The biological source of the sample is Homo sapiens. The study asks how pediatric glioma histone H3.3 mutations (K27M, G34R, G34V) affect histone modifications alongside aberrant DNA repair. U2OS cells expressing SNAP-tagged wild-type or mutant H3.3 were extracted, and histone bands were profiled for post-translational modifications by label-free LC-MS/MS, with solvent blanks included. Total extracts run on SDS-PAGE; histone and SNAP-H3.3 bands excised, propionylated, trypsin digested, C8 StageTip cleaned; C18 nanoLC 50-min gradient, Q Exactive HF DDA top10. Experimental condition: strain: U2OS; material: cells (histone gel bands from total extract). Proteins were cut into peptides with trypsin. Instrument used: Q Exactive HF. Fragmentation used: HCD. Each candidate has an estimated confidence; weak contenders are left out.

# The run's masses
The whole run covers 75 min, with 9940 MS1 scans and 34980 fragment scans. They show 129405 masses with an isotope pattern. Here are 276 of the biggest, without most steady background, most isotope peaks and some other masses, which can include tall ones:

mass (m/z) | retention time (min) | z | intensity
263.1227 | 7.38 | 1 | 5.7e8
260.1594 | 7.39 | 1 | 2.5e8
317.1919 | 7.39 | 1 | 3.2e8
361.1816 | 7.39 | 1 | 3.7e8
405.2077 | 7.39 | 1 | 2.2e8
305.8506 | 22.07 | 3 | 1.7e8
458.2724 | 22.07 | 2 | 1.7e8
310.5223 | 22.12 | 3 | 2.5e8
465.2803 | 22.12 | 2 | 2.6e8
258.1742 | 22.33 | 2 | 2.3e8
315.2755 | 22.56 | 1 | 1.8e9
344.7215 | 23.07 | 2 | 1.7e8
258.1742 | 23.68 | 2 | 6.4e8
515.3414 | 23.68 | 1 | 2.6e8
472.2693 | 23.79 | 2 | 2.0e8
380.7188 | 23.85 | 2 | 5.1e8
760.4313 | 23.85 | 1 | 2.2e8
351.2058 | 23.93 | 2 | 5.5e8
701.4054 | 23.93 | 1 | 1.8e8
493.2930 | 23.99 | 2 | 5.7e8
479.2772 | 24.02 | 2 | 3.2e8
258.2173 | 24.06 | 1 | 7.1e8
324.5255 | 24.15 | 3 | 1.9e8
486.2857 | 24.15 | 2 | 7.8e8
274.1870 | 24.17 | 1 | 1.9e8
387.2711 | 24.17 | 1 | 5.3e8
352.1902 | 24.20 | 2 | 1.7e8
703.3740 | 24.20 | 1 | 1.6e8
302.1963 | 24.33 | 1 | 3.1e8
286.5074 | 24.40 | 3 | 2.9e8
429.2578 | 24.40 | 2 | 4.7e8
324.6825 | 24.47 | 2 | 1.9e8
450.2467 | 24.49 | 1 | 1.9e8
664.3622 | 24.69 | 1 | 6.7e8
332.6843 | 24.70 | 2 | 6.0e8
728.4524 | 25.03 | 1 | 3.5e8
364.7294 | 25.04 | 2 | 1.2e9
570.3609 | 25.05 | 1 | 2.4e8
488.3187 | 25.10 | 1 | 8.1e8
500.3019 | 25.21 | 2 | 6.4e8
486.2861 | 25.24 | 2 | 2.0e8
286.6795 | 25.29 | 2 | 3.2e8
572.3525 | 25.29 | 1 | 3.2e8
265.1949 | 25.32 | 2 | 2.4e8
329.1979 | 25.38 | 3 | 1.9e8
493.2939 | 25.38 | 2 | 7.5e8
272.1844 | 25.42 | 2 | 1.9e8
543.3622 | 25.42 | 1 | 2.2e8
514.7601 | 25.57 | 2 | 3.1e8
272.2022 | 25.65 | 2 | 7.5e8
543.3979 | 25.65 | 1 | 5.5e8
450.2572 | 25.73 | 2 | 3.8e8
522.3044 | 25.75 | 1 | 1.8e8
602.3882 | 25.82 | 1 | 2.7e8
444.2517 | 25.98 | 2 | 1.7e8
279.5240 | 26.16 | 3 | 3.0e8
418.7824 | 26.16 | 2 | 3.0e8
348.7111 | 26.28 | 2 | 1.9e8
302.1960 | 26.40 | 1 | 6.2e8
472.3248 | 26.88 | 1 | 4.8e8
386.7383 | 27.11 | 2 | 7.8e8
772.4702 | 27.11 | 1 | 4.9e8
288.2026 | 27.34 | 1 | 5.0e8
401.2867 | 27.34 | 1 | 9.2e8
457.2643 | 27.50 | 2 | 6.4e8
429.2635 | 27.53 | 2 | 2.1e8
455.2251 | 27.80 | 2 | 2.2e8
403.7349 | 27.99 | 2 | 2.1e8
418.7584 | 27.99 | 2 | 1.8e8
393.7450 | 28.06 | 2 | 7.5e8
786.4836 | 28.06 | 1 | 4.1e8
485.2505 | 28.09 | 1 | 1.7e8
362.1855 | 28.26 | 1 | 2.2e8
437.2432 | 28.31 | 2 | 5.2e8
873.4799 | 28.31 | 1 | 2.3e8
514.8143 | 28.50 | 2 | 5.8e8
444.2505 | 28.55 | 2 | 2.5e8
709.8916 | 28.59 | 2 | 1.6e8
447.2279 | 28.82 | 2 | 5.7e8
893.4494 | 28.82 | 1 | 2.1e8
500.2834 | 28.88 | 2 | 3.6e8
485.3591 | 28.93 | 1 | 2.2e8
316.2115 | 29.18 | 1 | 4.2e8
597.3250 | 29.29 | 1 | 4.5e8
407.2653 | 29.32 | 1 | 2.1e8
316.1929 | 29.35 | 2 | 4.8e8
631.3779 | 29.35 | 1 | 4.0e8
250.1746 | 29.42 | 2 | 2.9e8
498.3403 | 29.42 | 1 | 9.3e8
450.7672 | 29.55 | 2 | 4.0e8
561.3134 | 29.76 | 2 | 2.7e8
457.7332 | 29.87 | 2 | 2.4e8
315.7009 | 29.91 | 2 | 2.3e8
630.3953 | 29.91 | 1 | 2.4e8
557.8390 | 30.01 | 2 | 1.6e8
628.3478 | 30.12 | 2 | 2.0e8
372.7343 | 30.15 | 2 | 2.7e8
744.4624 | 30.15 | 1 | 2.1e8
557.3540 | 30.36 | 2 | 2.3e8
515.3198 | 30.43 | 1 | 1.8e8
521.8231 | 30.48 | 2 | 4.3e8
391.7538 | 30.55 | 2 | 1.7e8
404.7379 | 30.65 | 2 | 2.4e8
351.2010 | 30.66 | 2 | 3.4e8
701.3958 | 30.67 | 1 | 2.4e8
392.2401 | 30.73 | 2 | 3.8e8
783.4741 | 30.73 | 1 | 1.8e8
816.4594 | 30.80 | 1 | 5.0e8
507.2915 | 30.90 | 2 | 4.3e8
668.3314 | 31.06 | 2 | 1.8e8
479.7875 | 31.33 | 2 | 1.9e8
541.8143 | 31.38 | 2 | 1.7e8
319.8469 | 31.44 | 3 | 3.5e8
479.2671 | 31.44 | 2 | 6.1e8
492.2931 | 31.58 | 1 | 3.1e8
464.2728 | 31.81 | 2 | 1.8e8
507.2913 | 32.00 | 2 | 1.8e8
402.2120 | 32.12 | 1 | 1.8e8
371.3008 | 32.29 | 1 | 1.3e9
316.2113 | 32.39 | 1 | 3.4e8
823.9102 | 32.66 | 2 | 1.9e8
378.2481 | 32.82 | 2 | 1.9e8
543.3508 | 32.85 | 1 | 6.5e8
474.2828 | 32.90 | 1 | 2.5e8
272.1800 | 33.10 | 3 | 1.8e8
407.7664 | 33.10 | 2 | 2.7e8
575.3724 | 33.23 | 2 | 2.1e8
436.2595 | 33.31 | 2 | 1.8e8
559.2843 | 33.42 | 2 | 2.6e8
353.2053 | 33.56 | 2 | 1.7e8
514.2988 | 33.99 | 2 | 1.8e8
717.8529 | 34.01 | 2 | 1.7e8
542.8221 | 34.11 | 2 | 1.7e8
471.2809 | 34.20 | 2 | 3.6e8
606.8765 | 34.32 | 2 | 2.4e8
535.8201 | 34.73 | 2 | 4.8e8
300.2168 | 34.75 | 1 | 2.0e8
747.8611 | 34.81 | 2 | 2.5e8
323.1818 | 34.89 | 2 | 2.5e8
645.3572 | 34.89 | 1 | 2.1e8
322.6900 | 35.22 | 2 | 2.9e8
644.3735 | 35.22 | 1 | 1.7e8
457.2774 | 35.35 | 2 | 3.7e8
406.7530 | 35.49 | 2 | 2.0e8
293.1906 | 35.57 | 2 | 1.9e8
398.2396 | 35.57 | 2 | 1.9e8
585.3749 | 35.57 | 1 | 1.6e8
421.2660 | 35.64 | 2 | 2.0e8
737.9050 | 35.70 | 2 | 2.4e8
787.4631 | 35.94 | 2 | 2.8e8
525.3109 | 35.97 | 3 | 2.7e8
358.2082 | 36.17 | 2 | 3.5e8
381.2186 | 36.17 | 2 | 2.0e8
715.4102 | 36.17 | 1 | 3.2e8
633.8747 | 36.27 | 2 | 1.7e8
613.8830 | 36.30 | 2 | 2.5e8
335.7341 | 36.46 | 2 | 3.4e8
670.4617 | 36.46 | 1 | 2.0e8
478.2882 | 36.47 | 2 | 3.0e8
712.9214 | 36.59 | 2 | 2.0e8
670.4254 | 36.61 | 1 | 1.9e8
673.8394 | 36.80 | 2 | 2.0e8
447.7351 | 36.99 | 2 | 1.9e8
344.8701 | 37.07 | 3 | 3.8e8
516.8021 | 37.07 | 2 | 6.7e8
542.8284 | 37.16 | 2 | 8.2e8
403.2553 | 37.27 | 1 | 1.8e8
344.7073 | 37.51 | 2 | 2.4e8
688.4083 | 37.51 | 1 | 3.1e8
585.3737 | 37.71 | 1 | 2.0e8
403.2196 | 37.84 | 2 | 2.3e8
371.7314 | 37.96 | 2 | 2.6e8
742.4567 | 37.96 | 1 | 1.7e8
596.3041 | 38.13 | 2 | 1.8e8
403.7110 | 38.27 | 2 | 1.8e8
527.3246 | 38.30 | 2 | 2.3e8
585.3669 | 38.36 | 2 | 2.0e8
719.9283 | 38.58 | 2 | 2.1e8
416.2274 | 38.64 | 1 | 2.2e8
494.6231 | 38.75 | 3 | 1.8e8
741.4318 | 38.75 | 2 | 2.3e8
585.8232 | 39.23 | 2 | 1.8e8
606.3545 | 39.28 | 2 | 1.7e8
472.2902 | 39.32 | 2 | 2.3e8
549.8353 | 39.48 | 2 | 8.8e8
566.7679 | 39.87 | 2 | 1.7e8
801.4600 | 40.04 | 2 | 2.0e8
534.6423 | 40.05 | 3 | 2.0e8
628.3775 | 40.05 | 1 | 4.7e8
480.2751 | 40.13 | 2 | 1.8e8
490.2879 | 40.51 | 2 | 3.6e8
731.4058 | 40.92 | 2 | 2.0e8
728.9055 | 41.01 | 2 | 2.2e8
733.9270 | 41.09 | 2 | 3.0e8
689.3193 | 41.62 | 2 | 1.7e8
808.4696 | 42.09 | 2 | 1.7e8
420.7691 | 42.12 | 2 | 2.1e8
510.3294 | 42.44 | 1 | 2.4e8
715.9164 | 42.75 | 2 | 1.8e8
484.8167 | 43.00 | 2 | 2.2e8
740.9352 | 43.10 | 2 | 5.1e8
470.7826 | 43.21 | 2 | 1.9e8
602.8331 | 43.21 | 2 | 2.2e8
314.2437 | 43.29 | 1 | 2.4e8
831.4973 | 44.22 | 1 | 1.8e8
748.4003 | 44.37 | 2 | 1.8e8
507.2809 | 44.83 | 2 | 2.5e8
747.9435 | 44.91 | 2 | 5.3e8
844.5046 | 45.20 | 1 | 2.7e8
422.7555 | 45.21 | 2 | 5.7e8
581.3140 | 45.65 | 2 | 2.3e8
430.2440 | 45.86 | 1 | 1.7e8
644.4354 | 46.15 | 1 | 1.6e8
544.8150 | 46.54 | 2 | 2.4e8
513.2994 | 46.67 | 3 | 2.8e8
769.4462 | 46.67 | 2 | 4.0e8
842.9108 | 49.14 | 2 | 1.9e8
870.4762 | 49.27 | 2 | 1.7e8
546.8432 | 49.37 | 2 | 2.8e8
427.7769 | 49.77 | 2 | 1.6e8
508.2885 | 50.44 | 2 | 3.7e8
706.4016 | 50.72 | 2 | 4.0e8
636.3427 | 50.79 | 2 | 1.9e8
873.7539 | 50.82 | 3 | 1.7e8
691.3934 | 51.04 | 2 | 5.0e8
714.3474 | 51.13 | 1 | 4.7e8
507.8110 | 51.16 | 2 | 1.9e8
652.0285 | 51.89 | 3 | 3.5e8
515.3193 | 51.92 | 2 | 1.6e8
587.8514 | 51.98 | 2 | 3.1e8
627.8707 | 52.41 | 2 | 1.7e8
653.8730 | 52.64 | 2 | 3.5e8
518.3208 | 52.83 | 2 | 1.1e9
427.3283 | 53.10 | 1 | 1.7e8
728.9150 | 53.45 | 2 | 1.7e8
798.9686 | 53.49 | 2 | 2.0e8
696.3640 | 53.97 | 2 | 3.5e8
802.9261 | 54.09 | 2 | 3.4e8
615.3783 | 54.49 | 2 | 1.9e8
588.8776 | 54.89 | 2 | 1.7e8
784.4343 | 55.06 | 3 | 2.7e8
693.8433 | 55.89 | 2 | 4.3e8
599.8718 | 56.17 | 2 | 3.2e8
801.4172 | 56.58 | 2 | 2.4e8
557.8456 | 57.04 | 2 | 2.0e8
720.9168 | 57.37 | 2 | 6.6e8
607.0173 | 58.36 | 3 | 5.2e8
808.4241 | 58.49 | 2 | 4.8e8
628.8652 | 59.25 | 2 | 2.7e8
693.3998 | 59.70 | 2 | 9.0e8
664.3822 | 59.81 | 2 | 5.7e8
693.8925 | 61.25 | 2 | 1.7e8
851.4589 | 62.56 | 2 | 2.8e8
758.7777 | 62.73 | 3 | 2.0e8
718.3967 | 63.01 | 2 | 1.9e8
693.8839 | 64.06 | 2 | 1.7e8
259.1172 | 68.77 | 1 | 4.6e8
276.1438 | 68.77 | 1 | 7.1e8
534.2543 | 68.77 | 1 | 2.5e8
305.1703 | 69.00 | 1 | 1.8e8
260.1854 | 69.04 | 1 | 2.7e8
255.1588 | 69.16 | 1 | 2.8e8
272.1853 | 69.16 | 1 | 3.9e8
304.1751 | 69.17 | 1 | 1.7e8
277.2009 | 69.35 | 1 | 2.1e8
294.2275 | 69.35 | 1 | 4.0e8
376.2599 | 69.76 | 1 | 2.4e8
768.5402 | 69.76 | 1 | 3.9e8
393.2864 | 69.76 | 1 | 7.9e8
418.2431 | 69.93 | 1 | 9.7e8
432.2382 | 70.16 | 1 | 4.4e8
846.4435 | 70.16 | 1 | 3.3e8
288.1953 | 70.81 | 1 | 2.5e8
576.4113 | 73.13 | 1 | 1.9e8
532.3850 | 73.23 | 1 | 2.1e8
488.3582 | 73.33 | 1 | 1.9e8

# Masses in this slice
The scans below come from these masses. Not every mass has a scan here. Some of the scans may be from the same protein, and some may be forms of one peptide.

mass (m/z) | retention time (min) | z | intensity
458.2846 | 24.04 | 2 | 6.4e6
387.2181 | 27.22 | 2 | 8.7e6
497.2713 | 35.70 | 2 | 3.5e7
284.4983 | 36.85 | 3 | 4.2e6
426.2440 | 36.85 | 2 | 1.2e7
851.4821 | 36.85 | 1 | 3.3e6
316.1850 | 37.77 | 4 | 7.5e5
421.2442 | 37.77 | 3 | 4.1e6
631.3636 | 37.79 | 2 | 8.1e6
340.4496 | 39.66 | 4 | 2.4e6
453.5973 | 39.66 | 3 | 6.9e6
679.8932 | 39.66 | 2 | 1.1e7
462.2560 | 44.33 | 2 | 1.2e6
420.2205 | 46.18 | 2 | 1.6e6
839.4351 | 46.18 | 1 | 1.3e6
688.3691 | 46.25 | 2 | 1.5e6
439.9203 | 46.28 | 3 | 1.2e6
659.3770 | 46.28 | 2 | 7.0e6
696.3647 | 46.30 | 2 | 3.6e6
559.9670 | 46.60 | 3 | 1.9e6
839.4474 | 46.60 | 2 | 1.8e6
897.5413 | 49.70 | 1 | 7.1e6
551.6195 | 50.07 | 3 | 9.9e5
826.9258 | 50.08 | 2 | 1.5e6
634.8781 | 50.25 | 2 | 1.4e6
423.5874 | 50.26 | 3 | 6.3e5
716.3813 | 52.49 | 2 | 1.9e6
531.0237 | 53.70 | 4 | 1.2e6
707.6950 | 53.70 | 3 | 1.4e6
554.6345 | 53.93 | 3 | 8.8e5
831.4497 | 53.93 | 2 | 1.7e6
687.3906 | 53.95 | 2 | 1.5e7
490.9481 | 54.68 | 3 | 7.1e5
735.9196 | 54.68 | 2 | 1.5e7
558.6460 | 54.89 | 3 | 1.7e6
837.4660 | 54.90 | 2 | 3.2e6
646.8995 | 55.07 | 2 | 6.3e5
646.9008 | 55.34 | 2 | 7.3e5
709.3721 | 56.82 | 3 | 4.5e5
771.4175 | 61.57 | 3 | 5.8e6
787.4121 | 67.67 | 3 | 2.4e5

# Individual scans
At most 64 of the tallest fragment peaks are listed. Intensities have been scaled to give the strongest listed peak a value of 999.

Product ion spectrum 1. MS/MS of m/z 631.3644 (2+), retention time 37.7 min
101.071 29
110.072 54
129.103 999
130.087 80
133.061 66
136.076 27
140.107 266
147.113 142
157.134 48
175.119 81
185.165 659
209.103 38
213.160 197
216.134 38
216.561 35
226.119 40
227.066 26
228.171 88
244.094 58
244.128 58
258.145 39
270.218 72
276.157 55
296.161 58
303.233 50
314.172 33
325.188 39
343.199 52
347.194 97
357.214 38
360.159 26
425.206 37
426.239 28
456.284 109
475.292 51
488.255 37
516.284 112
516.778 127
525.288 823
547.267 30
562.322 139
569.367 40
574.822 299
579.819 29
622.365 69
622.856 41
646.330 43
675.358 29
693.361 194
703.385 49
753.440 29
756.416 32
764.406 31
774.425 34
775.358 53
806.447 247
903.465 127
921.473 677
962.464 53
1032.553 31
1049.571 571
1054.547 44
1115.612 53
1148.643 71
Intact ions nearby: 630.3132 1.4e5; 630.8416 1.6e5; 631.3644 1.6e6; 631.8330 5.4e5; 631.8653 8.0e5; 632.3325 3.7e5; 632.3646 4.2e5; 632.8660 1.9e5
Possible identities:
* IVKDLMSKAEK | 99%
Protein: Phosphoglycerate kinase 1 (PGK1, P00558)
Peak assignments:
129.103,y1-H2O
130.087,y1-NH3
147.113,y1
185.165,a2
213.160,b2
216.134,internal SK
228.171,internal VK
244.128,internal KD
258.145,y2-H2O
276.157,y2
343.199,internal VKD
347.194,y3
357.214,internal KDL
360.159,internal DLM
456.284,b4
475.292,y4
488.255,internal KDLM
516.284,y9-H2O 2+
516.778,y9-NH3 2+
525.288,y9 2+
562.322,y5
569.367,b5
574.822,y10 2+
622.365,p-H2O 2+
622.856,p-NH3 2+
675.358,y6-H2O
693.361,y6
806.447,y7
903.465,y8-H2O
921.473,y8
1032.553,y9-NH3
1049.571,y9
1115.612,b10
1148.643,y10

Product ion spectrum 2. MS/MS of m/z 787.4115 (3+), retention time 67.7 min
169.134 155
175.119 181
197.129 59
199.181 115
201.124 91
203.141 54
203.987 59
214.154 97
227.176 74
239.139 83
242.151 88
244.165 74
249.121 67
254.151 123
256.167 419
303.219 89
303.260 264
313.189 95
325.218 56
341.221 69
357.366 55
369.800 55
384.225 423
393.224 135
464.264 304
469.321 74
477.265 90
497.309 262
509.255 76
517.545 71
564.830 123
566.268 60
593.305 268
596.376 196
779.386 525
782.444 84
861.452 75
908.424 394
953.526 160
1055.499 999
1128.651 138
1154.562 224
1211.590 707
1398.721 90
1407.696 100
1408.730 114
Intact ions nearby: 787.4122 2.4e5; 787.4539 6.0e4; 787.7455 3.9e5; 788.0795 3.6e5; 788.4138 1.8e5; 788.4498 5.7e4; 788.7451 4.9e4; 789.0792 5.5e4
Possible identities:
* AK[Propionyl]QIVWNGPVGVFEWEAFAR | 90%
Protein: Phosphoglycerate kinase 1 (PGK1, P00558)
Peak assignments:
169.134,internal PV-CO
175.119,y1
197.129,internal PV
214.154,internal QI-CO
239.139,b2-NH3
242.151,internal QI
254.151,internal GPV
256.167,b2
313.189,internal K[Propionyl]Q
341.221,internal QIV
384.225,b3
393.224,y3
464.264,y4
477.265,b8 2+
497.309,b4
593.305,y5
596.376,b5
779.386,y6
782.444,b6
908.424,y7
953.526,b8
1055.499,y8
1154.562,y9
1211.590,y10
1407.696,y12

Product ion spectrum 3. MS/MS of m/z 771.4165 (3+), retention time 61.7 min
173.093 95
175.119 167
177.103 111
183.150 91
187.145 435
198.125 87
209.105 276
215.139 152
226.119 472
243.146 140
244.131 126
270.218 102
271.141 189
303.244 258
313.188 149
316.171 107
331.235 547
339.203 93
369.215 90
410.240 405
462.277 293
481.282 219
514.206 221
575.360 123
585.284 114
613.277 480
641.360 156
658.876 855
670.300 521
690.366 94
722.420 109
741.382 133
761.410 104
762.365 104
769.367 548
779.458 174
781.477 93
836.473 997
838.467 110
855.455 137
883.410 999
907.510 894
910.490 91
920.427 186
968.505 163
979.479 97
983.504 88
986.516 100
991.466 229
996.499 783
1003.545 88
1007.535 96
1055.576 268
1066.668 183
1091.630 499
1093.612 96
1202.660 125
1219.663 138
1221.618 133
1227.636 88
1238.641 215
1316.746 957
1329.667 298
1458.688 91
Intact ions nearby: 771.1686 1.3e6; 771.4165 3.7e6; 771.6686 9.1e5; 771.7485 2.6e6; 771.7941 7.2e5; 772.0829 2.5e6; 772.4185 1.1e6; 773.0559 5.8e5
Possible identities:
* AHSSMVGVNLPQK[Propionyl]AGGFLMK[Propionyl]K | 90%
Protein: Phosphoglycerate kinase 1 (PGK1, P00558)
Peak assignments:
198.125,internal PQ-CO
209.105,b2
226.119,internal PQ
271.141,internal GVN
313.188,internal QK[Propionyl]
316.171,internal MK[Propionyl]
331.235,y2
339.203,internal LPQ
410.240,internal PQK[Propionyl]
462.277,y3
481.282,internal PQK[Propionyl]A
514.206,b5
575.360,y4
585.284,a6
613.277,b6
658.876,y11 2+
670.300,b7
722.420,y5
769.367,b8
779.458,y6
836.473,y7
883.410,b9
907.510,y8
968.505,a10
979.479,b10-NH3
996.499,b10
1091.630,y9
1202.660,y10-NH3
1221.618,b12
1316.746,y11

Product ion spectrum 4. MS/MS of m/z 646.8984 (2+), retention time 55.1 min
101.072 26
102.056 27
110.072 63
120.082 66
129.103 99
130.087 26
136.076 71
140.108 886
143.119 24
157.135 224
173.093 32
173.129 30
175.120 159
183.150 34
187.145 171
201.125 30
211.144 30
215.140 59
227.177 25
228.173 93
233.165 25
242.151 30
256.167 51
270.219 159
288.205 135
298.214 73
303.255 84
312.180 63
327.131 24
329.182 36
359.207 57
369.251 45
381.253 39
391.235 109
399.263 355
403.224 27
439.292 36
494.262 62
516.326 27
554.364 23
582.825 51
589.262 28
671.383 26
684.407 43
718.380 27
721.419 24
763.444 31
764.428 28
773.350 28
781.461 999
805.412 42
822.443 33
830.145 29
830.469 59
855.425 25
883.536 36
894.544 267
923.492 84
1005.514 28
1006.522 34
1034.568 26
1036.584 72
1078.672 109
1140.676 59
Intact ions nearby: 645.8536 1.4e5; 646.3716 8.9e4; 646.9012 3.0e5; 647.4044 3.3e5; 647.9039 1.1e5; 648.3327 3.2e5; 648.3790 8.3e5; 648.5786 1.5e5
Possible identities:
* TLK[Propionyl]LPPK[Propionyl]DLR | 90%
Protein: Probable ATP-dependent RNA helicase DDX6 (DDX6, P26196)
Peak assignments:
175.120,y1
183.150,internal LP-CO
187.145,a2
211.144,internal LP
215.140,b2
270.219,internal LK[Propionyl]-CO
288.205,y2
298.214,internal LK[Propionyl]
381.253,b3-H2O
391.235,y6 2+
399.263,b3
494.262,internal PPK[Propionyl]D
684.407,y5
763.444,y6-H2O
764.428,y6-NH3
781.461,y6
894.544,y7
1078.672,y8

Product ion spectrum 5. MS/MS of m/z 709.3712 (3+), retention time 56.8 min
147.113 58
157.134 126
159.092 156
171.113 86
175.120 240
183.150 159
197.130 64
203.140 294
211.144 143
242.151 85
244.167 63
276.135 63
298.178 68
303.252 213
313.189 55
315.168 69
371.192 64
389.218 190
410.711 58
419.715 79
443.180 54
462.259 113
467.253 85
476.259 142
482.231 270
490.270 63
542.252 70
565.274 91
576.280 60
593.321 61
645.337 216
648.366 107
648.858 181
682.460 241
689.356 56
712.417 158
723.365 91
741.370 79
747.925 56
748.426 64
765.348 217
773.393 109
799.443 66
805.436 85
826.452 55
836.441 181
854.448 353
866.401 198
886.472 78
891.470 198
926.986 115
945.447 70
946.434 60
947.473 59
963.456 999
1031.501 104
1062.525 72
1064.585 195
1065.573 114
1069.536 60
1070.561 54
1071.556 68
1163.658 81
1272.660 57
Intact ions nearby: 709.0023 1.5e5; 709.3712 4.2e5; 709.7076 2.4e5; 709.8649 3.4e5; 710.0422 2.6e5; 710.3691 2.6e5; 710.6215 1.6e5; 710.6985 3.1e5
Possible identities:
* FGK[Propionyl]HGGTIPIVPTAEFQDR | 85%
Protein: Glutamate dehydrogenase 1, mitochondrial (GLUD1, P00367)
Peak assignments:
175.120,y1
183.150,internal IP-CO
197.130,internal VP
211.144,internal IP
242.151,internal GK[Propionyl]
276.135,internal FQ
298.178,internal VPT
371.192,b7 2+
389.218,b3
467.253,b9-H2O 2+
476.259,b9 2+
482.231,y8 2+
565.274,y4
723.365,b7-H2O
741.370,b7
765.348,y6
836.441,b8-H2O
854.448,b8
866.401,y7
945.447,y8-H2O
946.434,y8-NH3
963.456,y8
1062.525,y9
1064.585,b10
1163.658,b11
1272.660,y11

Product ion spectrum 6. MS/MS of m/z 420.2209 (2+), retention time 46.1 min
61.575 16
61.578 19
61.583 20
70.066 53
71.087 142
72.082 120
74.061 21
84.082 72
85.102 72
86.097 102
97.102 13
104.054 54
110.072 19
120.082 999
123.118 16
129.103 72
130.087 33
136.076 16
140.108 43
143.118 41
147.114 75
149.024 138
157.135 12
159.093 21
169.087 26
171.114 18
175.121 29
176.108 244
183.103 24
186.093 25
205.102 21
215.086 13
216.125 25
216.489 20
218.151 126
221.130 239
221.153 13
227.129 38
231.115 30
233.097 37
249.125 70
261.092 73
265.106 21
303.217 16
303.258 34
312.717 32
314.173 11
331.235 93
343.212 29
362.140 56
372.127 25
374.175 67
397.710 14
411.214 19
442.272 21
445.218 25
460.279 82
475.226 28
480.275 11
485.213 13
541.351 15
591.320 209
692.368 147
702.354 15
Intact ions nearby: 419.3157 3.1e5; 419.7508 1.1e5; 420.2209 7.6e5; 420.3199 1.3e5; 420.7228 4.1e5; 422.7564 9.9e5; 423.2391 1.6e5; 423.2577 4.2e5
Possible identities:
* FTMELAK | 99%
Protein: Glutamate dehydrogenase 1, mitochondrial (GLUD1, P00367) (or a close relative)
Peak assignments:
74.061,Imm-T
84.082,Imm-K-NH3
86.097,Imm-L/I
104.054,Imm-M
120.082,Imm-F
129.103,y1-H2O
130.087,y1-NH3
147.114,y1
205.102,internal TM-CO
215.086,internal TM-H2O
218.151,y2
221.130,a2
231.115,b2-H2O
233.097,internal TM
249.125,b2
261.092,internal ME
314.173,internal ELA
331.235,y3
362.140,internal TME
374.175,internal MEL
411.214,p-H2O 2+
442.272,y4-H2O
460.279,y4
475.226,internal TMEL
591.320,y5
692.368,y6

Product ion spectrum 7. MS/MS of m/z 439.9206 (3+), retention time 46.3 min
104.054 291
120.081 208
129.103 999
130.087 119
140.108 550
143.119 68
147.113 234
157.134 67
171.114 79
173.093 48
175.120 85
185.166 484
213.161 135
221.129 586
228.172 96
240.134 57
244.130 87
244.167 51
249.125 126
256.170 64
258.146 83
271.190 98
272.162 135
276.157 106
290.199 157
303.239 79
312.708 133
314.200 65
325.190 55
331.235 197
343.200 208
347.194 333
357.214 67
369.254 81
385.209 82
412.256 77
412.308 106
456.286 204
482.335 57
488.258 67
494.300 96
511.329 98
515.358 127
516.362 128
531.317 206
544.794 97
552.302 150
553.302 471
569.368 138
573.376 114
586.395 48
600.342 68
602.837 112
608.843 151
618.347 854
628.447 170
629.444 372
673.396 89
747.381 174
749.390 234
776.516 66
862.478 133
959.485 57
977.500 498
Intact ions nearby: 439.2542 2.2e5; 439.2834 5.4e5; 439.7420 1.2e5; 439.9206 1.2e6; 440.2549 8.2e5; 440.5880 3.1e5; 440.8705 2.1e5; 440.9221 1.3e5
Relative to scan 1, the neutral mass is about 56.03 Da heavier. Recurring here: that scan's b2, b4, b5, y1, y2 and y3. Moved by the same mass: scan 1's y4 to 531.317, y5 to 618.347, y6 to 749.390, y7 to 862.478, y8 to 977.500.
Possible identities:
* IVKDLMSK[Propionyl]AEK | 90%
Protein: Phosphoglycerate kinase 1 (PGK1, P00558)
Peak assignments:
104.054,Imm-M
129.103,y1-H2O
130.087,y1-NH3
147.113,y1
185.166,a2
213.161,b2
228.172,internal VK
244.130,internal KD
244.167,internal SK[Propionyl]-CO
258.146,y2-H2O
272.162,internal SK[Propionyl]
276.157,y2
343.200,internal VKD
347.194,y3
357.214,internal KDL
385.209,internal K[Propionyl]AE
456.286,b4
488.258,internal KDLM
531.317,y4
544.794,y9-NH3 2+
553.302,y9 2+
569.368,b5
600.342,y5-H2O
602.837,y10 2+
618.347,y5
749.390,y6
862.478,y7
959.485,y8-H2O
977.500,y8

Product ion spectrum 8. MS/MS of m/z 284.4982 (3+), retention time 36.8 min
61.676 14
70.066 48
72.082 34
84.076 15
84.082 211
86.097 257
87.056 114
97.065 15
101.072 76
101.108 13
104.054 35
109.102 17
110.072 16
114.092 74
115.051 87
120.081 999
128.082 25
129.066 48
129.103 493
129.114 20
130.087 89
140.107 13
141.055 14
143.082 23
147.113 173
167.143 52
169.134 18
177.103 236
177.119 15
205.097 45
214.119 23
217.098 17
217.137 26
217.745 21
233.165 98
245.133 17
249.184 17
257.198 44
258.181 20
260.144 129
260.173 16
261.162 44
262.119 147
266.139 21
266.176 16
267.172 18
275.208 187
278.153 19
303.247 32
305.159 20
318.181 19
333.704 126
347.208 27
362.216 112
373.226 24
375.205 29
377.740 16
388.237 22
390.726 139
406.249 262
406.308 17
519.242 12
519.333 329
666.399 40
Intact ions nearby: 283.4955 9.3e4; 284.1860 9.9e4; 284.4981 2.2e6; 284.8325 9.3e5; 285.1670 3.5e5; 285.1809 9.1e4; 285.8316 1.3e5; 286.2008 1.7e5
Possible identities:
* AGGFLMKK | 99%
Protein: Phosphoglycerate kinase 1 (PGK1, P00558)
Peak assignments:
84.082,Imm-K-NH3
86.097,Imm-L/I
87.056,internal GG-CO
101.072,a2
101.108,Imm-K
104.054,Imm-M
115.051,internal GG
120.081,Imm-F
129.066,b2
129.103,y1-H2O
130.087,y1-NH3
147.113,y1
177.103,internal GF-CO
205.097,internal GF
217.137,internal LM-CO
233.165,internal FL-CO
245.133,internal LM
257.198,y2-H2O
258.181,y2-NH3
260.144,internal MK
260.173,y4 2+
261.162,internal FL
262.119,internal GGF
275.208,y2
318.181,internal GFL
333.704,y5 2+
362.216,y6 2+
373.226,internal LMK
375.205,internal GGFL
388.237,y3-H2O
390.726,y7 2+
406.249,y3
519.333,y4
666.399,y5

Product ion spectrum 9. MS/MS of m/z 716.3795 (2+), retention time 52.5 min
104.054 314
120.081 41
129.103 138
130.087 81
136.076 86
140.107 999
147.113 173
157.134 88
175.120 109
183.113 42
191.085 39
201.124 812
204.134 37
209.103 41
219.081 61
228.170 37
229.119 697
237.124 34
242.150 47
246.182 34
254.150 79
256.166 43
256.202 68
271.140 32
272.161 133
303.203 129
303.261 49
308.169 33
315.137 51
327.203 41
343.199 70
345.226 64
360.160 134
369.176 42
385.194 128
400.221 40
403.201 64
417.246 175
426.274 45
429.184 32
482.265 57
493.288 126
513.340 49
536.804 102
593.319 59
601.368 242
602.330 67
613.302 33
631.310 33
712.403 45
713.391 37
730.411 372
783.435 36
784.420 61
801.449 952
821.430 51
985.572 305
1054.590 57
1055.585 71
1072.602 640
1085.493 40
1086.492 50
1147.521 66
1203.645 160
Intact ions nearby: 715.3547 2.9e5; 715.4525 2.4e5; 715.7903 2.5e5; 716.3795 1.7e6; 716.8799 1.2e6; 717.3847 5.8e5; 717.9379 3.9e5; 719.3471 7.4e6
Possible identities:
* DLMSK[Propionyl]AEK[Propionyl]NGVK | 90%
Protein: Phosphoglycerate kinase 1 (PGK1, P00558)
Peak assignments:
104.054,Imm-M
129.103,y1-H2O
130.087,y1-NH3
147.113,y1
191.085,internal MS-CO
201.124,a2
219.081,internal MS
228.170,y2-H2O
229.119,b2
246.182,y2
254.150,internal SK[Propionyl]-H2O
256.166,internal K[Propionyl]A
271.140,internal NGV
272.161,internal SK[Propionyl]
303.203,y3
343.199,internal SK[Propionyl]A
360.160,b3
385.194,internal MSK[Propionyl]-H2O
400.221,y4-NH3
403.201,internal MSK[Propionyl]
417.246,y4
429.184,b4-H2O
493.288,y8 2+
536.804,y9 2+
593.319,y10-H2O 2+
601.368,y5
602.330,y10 2+
613.302,b5-H2O
631.310,b5
712.403,y6-H2O
713.391,y6-NH3
730.411,y6
783.435,y7-H2O
784.420,y7-NH3
801.449,y7
985.572,y8
1054.590,y9-H2O
1055.585,y9-NH3
1072.602,y9
1203.645,y10

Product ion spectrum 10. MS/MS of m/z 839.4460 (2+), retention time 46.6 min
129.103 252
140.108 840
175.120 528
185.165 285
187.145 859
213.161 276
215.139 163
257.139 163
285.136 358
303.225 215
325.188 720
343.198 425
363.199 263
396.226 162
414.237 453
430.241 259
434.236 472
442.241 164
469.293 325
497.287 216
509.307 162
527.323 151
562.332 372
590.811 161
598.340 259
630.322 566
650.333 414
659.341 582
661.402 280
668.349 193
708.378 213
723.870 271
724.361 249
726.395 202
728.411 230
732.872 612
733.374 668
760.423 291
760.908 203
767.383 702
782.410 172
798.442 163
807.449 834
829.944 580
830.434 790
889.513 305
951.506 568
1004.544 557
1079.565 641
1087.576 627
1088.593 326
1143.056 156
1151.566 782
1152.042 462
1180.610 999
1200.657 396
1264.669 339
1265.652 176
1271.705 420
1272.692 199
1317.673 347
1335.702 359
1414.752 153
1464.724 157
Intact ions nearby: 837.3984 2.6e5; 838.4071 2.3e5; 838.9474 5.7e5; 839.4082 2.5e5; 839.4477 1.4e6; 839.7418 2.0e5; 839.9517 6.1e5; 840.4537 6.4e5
Possible identities:
* GTK[Propionyl]ALM[Oxidation]DEVVKATSR | 90%
Protein: Phosphoglycerate kinase 1 (PGK1, P00558)
Peak assignments:
175.120,y1
325.188,b3-H2O
343.198,b3
363.199,y3
396.226,b4-H2O
414.237,b4
434.236,y4
509.307,b5-H2O
527.323,b5
562.332,y5
659.341,y12-H2O 2+
661.402,y6
668.349,y12 2+
728.411,y13-CH4SO 2+
760.423,y13 2+
807.449,p-CH4SO 2+
830.434,p-H2O 2+
889.513,y8
1004.544,y9
1087.576,y10-CH4SO
1151.566,y10
1200.657,y11-CH4SO
1264.669,y11
1271.705,y12-CH4SO
1317.673,y12-H2O
1335.702,y12

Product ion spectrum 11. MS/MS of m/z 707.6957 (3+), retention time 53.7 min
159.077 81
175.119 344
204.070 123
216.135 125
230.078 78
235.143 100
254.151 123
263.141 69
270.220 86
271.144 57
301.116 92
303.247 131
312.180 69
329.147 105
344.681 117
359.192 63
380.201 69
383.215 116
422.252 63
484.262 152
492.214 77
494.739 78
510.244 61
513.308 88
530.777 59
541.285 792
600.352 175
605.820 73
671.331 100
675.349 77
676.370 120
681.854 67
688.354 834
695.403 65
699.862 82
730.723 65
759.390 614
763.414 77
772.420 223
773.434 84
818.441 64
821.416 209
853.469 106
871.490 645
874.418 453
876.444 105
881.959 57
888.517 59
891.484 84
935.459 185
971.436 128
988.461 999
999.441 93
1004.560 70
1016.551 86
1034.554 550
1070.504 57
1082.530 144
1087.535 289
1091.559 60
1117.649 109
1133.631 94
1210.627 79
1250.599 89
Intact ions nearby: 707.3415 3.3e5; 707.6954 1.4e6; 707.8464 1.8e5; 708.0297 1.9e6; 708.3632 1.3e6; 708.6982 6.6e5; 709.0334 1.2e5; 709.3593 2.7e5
Possible identities:
* ASLSKLGDVYVNDAFGTAHR | 99%
Protein: Phosphoglycerate kinase 1 (PGK1, P00558) (or a close relative)
Peak assignments:
159.077,b2
175.119,y1
216.135,internal SK
230.078,internal ND
235.143,b5-H2O 2+
254.151,b3-H2O
263.141,internal VY
271.144,y5 2+
301.116,internal NDA
312.180,y2
329.147,internal VND
344.681,y6 2+
359.192,b4
380.201,y7 2+
383.215,y3
484.262,y4
492.214,internal YVND
494.739,y9 2+
541.285,y5
671.331,y6-NH3
681.854,b13 2+
688.354,y6
759.390,y7
772.420,b8
853.469,b9-H2O
871.490,b9
874.418,y8
881.959,y16 2+
971.436,y9-NH3
988.461,y9
1016.551,b10-H2O
1034.554,b10
1070.504,y10-NH3
1087.535,y10
1133.631,b11
1250.599,y11

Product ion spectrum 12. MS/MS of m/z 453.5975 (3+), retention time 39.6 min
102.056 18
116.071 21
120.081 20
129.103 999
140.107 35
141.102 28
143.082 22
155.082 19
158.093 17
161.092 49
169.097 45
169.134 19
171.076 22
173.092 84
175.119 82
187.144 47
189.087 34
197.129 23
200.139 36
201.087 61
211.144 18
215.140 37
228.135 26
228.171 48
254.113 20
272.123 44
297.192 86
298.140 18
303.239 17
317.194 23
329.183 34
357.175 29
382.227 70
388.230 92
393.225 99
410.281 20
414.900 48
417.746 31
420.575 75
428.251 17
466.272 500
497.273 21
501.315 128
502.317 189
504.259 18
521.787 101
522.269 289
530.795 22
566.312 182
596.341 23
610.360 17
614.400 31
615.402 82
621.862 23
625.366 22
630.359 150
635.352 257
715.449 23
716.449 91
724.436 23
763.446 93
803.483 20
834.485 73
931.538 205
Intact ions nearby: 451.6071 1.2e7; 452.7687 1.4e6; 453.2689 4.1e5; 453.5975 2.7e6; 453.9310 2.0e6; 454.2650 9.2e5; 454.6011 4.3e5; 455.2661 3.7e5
Possible identities:
* VKAEPAKIEAFR | 99%
Protein: Phosphoglycerate kinase 1 (PGK1, P00558)
Peak assignments:
102.056,Imm-E
120.081,Imm-F
141.102,b3-H2O 2+
158.093,y1-NH3
169.097,internal PA
173.092,internal AE-CO
175.119,y1
200.139,internal KA
201.087,internal AE
211.144,b2-NH3
228.171,b2
297.192,internal PAK
298.140,internal AEP
329.183,internal KAE
382.227,y6 2+
393.225,y3
417.746,y7 2+
420.575,y11 3+
428.251,b4
466.272,y8 2+
504.259,y4-H2O
521.787,y9-H2O 2+
522.269,y4
530.795,y9 2+
566.312,y10 2+
596.341,b6
610.360,internal PAKIEA
630.359,y11 2+
635.352,y5
724.436,b7
763.446,y6
834.485,y7
931.538,y8

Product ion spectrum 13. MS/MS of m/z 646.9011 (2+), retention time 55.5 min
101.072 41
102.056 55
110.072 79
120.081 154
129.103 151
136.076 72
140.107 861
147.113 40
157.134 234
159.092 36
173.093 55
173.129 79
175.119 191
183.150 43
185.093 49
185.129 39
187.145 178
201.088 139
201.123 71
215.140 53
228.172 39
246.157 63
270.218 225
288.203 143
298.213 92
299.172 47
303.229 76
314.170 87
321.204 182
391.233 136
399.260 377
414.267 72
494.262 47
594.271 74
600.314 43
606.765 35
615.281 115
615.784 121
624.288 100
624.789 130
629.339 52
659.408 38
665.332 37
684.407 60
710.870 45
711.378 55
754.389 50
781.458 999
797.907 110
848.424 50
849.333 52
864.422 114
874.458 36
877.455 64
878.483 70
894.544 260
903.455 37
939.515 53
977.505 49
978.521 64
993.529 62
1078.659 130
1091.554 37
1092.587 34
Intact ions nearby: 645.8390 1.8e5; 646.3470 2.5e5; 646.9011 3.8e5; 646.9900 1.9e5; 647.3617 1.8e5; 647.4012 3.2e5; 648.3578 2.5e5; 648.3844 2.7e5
Same precursor as scan 4 and at about the same time. Recurring here: that scan's b3, y1, y2, y5, y6, y6 2+, y7 and y8.
Possible identities:
* TLK[Propionyl]LPPK[Propionyl]DLR | 90%
Protein: Probable ATP-dependent RNA helicase DDX6 (DDX6, P26196)
Peak assignments:
175.119,y1
187.145,a2
215.140,b2
288.203,y2
391.233,y6 2+
399.260,b3
494.262,internal PPK[Propionyl]D
684.407,y5
781.458,y6
894.544,y7
1078.659,y8

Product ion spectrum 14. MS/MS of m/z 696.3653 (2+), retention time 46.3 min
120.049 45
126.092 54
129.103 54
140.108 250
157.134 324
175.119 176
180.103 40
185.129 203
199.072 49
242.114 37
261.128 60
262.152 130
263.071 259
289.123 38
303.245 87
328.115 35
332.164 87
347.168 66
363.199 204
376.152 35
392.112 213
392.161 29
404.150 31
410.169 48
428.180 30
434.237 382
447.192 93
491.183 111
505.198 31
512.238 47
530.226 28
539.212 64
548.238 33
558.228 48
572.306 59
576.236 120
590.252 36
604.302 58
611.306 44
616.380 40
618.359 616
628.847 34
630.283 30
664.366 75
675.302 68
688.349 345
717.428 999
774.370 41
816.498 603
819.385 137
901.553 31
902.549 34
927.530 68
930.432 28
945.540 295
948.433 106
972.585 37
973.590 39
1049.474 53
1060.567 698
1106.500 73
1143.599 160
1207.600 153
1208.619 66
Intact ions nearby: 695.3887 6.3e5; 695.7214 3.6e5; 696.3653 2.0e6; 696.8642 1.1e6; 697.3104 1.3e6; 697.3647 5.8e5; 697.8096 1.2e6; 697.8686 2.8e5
Compared with scan 10, this peptide measures about 286.16 Da lighter. Recurring here: that scan's y1, y3 and y4.
Possible identities:
* ALM[Oxidation]DEVVK[Propionyl]ATSR | 90%
Protein: Phosphoglycerate kinase 1 (PGK1, P00558)
Peak assignments:
157.134,a2
175.119,y1
185.129,b2
261.128,internal LM[Oxidation]
262.152,y2
263.071,internal M[Oxidation]D
332.164,b3
363.199,y3
376.152,internal LM[Oxidation]D
392.112,internal M[Oxidation]DE
434.237,y4
447.192,b4
491.183,internal M[Oxidation]DEV
505.198,internal LM[Oxidation]DE
512.238,b5-CH4SO
548.238,a5
558.228,b5-H2O
572.306,y10-CH4SO 2+
576.236,b5
604.302,y10 2+
611.306,b6-CH4SO
618.359,y5
664.366,p-CH4SO 2+
675.302,b6
717.428,y6
774.370,b7
816.498,y7
927.530,y8-H2O
945.540,y8
1060.567,y9
1143.599,y10-CH4SO
1207.600,y10

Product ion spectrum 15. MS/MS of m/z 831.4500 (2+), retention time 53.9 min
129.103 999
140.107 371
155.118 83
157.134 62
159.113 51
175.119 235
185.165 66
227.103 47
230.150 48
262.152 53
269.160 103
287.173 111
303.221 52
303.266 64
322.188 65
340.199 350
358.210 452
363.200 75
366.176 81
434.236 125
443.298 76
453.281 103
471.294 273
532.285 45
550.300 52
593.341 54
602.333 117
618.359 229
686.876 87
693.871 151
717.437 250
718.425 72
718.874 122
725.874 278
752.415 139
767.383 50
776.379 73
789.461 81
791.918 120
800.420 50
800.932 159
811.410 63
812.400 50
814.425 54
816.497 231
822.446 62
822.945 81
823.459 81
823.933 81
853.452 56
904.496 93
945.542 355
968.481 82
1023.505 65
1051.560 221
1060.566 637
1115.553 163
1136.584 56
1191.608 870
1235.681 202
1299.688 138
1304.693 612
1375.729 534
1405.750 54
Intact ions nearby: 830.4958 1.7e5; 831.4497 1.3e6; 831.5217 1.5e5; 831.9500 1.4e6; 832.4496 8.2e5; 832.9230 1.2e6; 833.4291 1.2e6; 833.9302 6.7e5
Relative to scan 10, this peptide measures about 15.99 Da lighter. Shared peaks include that scan's y1, y3 and y4. Moved by the same mass, divided by the ion's charge: scan 10's y13 2+ to 752.415.
Possible identities:
* GTKALMDEVVK[Propionyl]ATSR | 90%
Protein: Phosphoglycerate kinase 1 (PGK1, P00558)
Peak assignments:
175.119,y1
230.150,internal TK
262.152,y2
269.160,b3-H2O
287.173,b3
340.199,b4-H2O
358.210,b4
363.200,y3
434.236,y4
443.298,a5
453.281,b5-H2O
471.294,b5
602.333,b6
618.359,y5
752.415,y13 2+
816.497,y7
822.446,p-H2O 2+
822.945,p-NH3 2+
945.542,y8
1060.566,y9
1191.608,y10
1304.693,y11
1375.729,y12

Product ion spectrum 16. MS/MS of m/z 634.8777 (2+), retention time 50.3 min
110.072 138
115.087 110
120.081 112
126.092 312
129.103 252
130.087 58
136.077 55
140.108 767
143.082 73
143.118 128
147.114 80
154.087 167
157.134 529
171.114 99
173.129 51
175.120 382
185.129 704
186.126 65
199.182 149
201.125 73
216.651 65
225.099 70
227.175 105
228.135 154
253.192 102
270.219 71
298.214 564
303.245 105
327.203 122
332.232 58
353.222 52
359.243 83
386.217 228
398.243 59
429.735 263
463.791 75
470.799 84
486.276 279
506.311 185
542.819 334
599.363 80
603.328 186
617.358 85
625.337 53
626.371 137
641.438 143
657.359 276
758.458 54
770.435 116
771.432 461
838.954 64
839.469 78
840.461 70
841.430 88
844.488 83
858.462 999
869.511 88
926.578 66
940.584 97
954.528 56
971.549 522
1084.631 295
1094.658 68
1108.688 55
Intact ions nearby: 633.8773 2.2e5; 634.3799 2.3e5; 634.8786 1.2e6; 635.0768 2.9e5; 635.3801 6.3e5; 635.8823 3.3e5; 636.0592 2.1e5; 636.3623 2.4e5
Possible identities:
* ALLLSHQFK[Propionyl]R | 90%
Protein: Transmembrane protein 201 (TMEM201, Q5SNT2)
Peak assignments:
110.072,Imm-H
120.081,Imm-F
157.134,a2
173.129,internal LS-CO
175.120,y1
185.129,b2
199.182,internal LL-CO
201.125,internal LS
225.099,internal SH
227.175,internal LL
270.219,a3
298.214,b3
359.243,y2
386.217,y5 2+
429.735,y6 2+
486.276,y7 2+
506.311,y3
542.819,y8 2+
599.363,y9 2+
626.371,p-NH3 2+
771.432,y5
841.430,y6-NH3
858.462,y6
954.528,y7-NH3
971.549,y7
1084.631,y8

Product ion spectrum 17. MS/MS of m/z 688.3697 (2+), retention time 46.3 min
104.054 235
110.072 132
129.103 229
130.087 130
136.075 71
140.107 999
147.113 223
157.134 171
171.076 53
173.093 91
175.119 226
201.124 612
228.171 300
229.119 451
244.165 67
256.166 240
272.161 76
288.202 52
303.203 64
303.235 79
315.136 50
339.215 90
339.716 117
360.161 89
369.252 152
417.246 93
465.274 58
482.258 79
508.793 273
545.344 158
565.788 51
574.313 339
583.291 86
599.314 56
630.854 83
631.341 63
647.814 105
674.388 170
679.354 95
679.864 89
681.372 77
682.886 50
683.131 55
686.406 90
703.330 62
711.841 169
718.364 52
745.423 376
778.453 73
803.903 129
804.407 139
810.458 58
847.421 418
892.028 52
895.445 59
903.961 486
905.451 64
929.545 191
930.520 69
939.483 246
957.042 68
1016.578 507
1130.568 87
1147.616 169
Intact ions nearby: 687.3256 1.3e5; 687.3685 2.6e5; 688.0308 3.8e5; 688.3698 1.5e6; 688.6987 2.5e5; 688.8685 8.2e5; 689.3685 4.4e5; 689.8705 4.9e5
Relative to scan 9, this peptide measures about 56.02 Da lighter. The peaks in common include scan 9's b2, b3, y1, y3 and y4. Moved by the same mass, divided by the ion's charge: scan 9's y5 to 545.344, y6 to 674.388, y7 to 745.423, y8 to 929.545, y8 2+ to 465.274.
Possible identities:
* DLMSK[Propionyl]AEKNGVK | 90%
Protein: Phosphoglycerate kinase 1 (PGK1, P00558)
Peak assignments:
104.054,Imm-M
129.103,y1-H2O
130.087,y1-NH3
147.113,y1
201.124,a2
228.171,y2-H2O
229.119,b2
244.165,internal SK[Propionyl]-CO
256.166,internal K[Propionyl]A
272.161,internal SK[Propionyl]
303.203,y3
360.161,b3
417.246,y4
465.274,y8 2+
508.793,y9 2+
545.344,y5
565.788,b10 2+
574.313,y10 2+
630.854,y11 2+
674.388,y6
679.864,p-NH3 2+
745.423,y7
929.545,y8
1016.578,y9
1130.568,b10
1147.616,y10

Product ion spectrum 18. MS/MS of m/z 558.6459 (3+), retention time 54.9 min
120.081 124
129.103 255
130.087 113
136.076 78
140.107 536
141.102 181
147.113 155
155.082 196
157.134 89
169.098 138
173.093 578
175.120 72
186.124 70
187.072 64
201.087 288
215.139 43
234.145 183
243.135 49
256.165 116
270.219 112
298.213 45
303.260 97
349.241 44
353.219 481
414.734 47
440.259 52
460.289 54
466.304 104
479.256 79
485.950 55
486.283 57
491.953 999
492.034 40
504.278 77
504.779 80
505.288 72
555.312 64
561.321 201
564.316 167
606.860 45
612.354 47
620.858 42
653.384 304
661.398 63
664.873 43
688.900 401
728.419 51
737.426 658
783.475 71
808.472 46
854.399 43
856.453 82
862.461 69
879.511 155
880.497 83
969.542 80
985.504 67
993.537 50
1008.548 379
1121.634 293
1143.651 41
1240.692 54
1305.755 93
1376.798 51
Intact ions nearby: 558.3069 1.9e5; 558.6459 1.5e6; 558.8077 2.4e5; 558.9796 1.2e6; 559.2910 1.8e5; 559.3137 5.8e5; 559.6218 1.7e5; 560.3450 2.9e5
Possible identities:
* AEPAK[Propionyl]IEAFRASLSK | 90%
Protein: Phosphoglycerate kinase 1 (PGK1, P00558)
Peak assignments:
120.081,Imm-F
129.103,y1-H2O
130.087,y1-NH3
141.102,internal PA-CO
147.113,y1
169.098,internal PA
173.093,a2
201.087,b2
215.139,internal IE-CO
234.145,y2
243.135,internal IE
256.165,internal AK[Propionyl]
270.219,internal K[Propionyl]I-CO
298.213,internal K[Propionyl]I
353.219,internal PAK[Propionyl]
440.259,y8 2+
466.304,internal PAK[Propionyl]I
491.953,y13 3+
504.779,y9 2+
561.321,y10 2+
653.384,y11 2+
661.398,y6
688.900,y12 2+
728.419,y13-H2O 2+
737.426,y13 2+
808.472,y7
879.511,y8
1008.548,y9
1121.634,y10
1305.755,y11
1376.798,y12

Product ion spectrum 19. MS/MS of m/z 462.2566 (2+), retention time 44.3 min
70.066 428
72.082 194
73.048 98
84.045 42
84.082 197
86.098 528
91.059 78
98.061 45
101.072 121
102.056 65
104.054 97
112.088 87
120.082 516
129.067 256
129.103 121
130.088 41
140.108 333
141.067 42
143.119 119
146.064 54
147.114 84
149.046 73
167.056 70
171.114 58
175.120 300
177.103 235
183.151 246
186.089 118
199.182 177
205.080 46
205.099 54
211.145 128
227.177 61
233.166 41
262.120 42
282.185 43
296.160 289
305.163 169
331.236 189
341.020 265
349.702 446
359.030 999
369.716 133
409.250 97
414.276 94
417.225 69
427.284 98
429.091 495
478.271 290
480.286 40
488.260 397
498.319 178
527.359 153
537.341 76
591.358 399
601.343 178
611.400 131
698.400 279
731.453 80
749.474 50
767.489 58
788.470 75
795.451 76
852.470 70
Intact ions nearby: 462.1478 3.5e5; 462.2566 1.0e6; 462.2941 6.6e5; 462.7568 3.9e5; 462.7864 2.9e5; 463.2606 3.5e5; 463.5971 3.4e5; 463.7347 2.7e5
Compared with scan 8, this peptide measures about 72.03 Da heavier. Shared peaks include that scan's b2 and y1. Moved by the same mass, divided by the ion's charge: that scan's y3 to 478.271, y4 to 591.358, y5 2+ to 369.716.
Possible identities:
* AGGFLM[Oxidation]K[Propionyl]K | 90%
Protein: Phosphoglycerate kinase 1 (PGK1, P00558)
Peak assignments:
84.082,Imm-K-NH3
86.098,Imm-L/I
101.072,a2
104.054,Imm-M
120.082,Imm-F
129.067,b2
129.103,y1-H2O
130.088,y1-NH3
147.114,y1
186.089,b3
262.120,internal GGF
331.236,y2
369.716,y5 2+
414.276,y3-CH4SO
478.271,y3
527.359,y4-CH4SO
591.358,y4
731.453,y6-CH4SO
788.470,y7-CH4SO
795.451,y6
852.470,y7

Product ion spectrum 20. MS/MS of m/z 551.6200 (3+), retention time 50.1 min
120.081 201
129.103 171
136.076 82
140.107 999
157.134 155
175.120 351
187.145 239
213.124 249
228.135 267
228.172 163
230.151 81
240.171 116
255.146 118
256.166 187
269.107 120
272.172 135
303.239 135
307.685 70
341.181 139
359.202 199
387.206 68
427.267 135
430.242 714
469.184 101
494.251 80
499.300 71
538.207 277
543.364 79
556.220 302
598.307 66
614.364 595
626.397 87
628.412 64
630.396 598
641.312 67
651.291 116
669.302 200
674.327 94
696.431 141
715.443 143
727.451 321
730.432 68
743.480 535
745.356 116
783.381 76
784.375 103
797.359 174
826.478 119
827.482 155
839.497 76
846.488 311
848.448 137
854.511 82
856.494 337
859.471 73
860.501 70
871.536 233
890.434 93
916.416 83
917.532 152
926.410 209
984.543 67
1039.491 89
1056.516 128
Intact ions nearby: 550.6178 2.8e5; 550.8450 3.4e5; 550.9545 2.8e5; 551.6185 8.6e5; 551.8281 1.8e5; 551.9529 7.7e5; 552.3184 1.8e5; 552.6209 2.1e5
Possible identities:
* HMEASLQELK[Propionyl]ASPR | 90%
Protein: Insulin-like growth factor-binding protein 5 (IGFBP5, P24593)
Peak assignments:
175.120,y1
255.146,y2-NH3
269.107,b2
272.172,y2
307.685,y5 2+
359.202,y3
430.242,y4
469.184,b4
538.207,b5-H2O
556.220,b5
614.364,y5
641.312,a6
651.291,b6-H2O
669.302,b6
727.451,y6
797.359,b7
856.494,y7
926.410,b8
984.543,y8
1039.491,b9

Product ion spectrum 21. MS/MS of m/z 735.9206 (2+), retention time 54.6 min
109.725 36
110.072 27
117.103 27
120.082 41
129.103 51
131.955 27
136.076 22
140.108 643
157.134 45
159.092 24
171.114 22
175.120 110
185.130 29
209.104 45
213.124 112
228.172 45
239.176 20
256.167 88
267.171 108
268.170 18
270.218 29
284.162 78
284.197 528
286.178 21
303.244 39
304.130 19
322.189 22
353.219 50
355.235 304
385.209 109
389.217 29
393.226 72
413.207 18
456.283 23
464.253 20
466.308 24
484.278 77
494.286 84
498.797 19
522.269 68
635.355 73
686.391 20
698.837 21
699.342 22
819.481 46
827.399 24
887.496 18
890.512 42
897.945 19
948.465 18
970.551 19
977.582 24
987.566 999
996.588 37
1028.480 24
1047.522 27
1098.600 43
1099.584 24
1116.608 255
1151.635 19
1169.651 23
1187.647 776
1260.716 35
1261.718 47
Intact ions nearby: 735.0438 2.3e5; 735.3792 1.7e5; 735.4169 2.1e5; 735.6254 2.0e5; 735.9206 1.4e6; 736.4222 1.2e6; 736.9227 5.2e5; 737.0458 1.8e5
Against scan 12, this peptide measures about 112.06 Da heavier. Recurring here: that scan's y1, y3, y4 and y5. Shifted by that mass, divided by the ion's charge: scan 12's y11 2+ to 686.391.
Possible identities:
* VK[Propionyl]AEPAK[Propionyl]IEAFR | 90%
Protein: Phosphoglycerate kinase 1 (PGK1, P00558)
Peak assignments:
120.082,Imm-F
175.120,y1
228.172,internal K[Propionyl]A-CO
256.167,internal K[Propionyl]A
267.171,b2-NH3
284.197,b2
322.189,y2
353.219,internal PAK[Propionyl]
355.235,b3
385.209,internal K[Propionyl]AE
393.226,y3
456.283,a4
484.278,b4
494.286,y8 2+
522.269,y4
635.355,y5
686.391,y11 2+
819.481,y6
890.512,y7
987.566,y8
1098.600,y9-H2O
1099.584,y9-NH3
1116.608,y9
1187.647,y10

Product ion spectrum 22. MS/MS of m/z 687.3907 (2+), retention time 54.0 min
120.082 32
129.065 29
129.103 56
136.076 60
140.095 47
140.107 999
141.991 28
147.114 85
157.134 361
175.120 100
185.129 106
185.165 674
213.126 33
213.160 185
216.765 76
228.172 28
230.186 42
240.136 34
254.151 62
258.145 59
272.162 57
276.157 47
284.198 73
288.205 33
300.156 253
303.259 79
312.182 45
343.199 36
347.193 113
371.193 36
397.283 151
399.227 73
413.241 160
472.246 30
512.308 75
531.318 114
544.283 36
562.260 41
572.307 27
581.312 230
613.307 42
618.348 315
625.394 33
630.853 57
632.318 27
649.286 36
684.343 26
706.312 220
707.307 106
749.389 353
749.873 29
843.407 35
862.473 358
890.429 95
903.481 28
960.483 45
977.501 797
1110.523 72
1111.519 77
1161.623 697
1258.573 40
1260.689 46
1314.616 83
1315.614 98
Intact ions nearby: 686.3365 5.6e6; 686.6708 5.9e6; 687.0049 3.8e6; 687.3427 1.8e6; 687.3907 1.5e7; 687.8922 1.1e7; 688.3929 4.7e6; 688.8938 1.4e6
Against scan 7, this peptide measures about 56.03 Da heavier. Recurring here: that scan's y1, y2, y3, y4, y5, y6, y7 and y8. Moved by the same mass, divided by the ion's charge: that scan's b4 to 512.308, b5 to 625.394, y9 2+ to 581.312, y10 2+ to 630.853.
Possible identities:
* IVK[Propionyl]DLMSK[Propionyl]AEK | 90%
Protein: Phosphoglycerate kinase 1 (PGK1, P00558)
Peak assignments:
129.103,y1-H2O
147.114,y1
185.165,a2
213.160,b2
254.151,internal SK[Propionyl]-H2O
258.145,y2-H2O
272.162,internal SK[Propionyl]
276.157,y2
284.198,internal VK[Propionyl]
300.156,internal K[Propionyl]D
343.199,internal SK[Propionyl]A
347.193,y3
397.283,b3
399.227,internal VK[Propionyl]D
413.241,internal K[Propionyl]DL
512.308,b4
531.318,y4
544.283,internal K[Propionyl]DLM
572.307,y9-H2O 2+
581.312,y9 2+
618.348,y5
625.394,b5
630.853,y10 2+
749.389,y6
862.473,y7
960.483,y8-NH3
977.501,y8
1161.623,y9
1260.689,y10

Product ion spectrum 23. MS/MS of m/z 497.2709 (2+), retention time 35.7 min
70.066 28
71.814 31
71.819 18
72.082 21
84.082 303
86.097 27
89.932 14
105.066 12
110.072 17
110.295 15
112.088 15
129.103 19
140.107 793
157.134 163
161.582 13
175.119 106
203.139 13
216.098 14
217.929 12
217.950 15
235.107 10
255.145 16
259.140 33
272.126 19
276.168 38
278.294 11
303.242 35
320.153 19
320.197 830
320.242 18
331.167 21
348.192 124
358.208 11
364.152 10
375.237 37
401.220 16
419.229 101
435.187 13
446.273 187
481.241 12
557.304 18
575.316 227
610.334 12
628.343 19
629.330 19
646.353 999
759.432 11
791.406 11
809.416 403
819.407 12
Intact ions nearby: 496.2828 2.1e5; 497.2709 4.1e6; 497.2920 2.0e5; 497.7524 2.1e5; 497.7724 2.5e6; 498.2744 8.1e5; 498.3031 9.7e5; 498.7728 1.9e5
Possible identities:
* K[Propionyl]YAEAVTR | 85%
Protein: Phosphoglycerate kinase 1 (PGK1, P00558)
Peak assignments:
72.082,Imm-V
112.088,Imm-R-NH3
157.134,a1
175.119,y1
235.107,internal YA
259.140,y2-NH3
272.126,internal AEA
276.168,y2
320.197,a2
331.167,b2-NH3
348.192,b2
358.208,y3-NH3
364.152,internal YAE
375.237,y3
401.220,b3-H2O
419.229,b3
435.187,internal YAEA
446.273,y4
557.304,y5-H2O
575.316,y5
628.343,y6-H2O
629.330,y6-NH3
646.353,y6
791.406,y7-H2O
809.416,y7

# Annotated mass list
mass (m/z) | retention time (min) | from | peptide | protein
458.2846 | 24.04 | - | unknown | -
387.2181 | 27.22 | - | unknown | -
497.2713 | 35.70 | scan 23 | K[Propionyl]YAEAVTR | PGK1
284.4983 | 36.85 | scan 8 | AGGFLMKK | PGK1
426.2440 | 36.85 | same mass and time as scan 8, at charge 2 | AGGFLMKK | PGK1
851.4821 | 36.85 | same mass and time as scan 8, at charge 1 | AGGFLMKK | PGK1
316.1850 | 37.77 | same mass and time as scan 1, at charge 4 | IVKDLMSKAEK | PGK1
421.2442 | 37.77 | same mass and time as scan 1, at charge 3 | IVKDLMSKAEK | PGK1
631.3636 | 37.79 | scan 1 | IVKDLMSKAEK | PGK1
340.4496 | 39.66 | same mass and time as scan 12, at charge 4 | VKAEPAKIEAFR | PGK1
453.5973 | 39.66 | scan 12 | VKAEPAKIEAFR | PGK1
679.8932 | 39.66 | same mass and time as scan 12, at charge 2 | VKAEPAKIEAFR | PGK1
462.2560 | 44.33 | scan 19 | AGGFLM[Oxidation]K[Propionyl]K | PGK1
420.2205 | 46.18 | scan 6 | FTMELAK | GLUD1 (or a close relative)
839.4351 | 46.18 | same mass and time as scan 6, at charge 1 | FTMELAK | GLUD1 (or a close relative)
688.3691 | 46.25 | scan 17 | DLMSK[Propionyl]AEKNGVK | PGK1
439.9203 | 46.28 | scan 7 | IVKDLMSK[Propionyl]AEK | PGK1
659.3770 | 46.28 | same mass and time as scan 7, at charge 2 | IVKDLMSK[Propionyl]AEK | PGK1
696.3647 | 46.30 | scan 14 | ALM[Oxidation]DEVVK[Propionyl]ATSR | PGK1
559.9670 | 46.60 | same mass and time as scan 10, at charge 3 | GTK[Propionyl]ALM[Oxidation]DEVVKATSR | PGK1
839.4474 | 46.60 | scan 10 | GTK[Propionyl]ALM[Oxidation]DEVVKATSR | PGK1
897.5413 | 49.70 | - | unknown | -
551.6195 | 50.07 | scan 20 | HMEASLQELK[Propionyl]ASPR | IGFBP5
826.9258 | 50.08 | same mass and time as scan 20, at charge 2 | HMEASLQELK[Propionyl]ASPR | IGFBP5
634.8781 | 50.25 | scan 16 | ALLLSHQFK[Propionyl]R | TMEM201
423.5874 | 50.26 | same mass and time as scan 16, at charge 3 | ALLLSHQFK[Propionyl]R | TMEM201
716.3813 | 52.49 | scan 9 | DLMSK[Propionyl]AEK[Propionyl]NGVK | PGK1
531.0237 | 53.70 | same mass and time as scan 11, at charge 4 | ASLSKLGDVYVNDAFGTAHR | PGK1 (or a close relative)
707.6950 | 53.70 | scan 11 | ASLSKLGDVYVNDAFGTAHR | PGK1 (or a close relative)
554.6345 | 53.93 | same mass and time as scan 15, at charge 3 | GTKALMDEVVK[Propionyl]ATSR | PGK1
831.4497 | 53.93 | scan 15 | GTKALMDEVVK[Propionyl]ATSR | PGK1
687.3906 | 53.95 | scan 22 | IVK[Propionyl]DLMSK[Propionyl]AEK | PGK1
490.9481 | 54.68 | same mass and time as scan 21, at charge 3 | VK[Propionyl]AEPAK[Propionyl]IEAFR | PGK1
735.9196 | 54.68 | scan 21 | VK[Propionyl]AEPAK[Propionyl]IEAFR | PGK1
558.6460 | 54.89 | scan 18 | AEPAK[Propionyl]IEAFRASLSK | PGK1
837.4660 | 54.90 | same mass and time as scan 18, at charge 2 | AEPAK[Propionyl]IEAFRASLSK | PGK1
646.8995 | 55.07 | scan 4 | TLK[Propionyl]LPPK[Propionyl]DLR | DDX6
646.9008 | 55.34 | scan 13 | TLK[Propionyl]LPPK[Propionyl]DLR | DDX6
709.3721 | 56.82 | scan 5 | FGK[Propionyl]HGGTIPIVPTAEFQDR | GLUD1
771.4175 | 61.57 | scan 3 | AHSSMVGVNLPQK[Propionyl]AGGFLMK[Propionyl]K | PGK1
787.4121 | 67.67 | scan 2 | AK[Propionyl]QIVWNGPVGVFEWEAFAR | PGK1

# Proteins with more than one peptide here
- Scans 1, 2, 3, 7, 8, 9, 10, 11, 12, 14, 15, 17, 18, 19, 21, 22 and 23: 11 peptides of Phosphoglycerate kinase 1 (PGK1, P00558). These scans cover residues 140-192, 265-279 and 323-365 of its 417 residues. 1 of the peptides could also come from a close relative.
- Scans 5 and 6: 2 peptides of Glutamate dehydrogenase 1, mitochondrial (GLUD1, P00367). These scans cover residues 205-211 and 478-496 of its 558 residues. 1 of the peptides could also come from a close relative.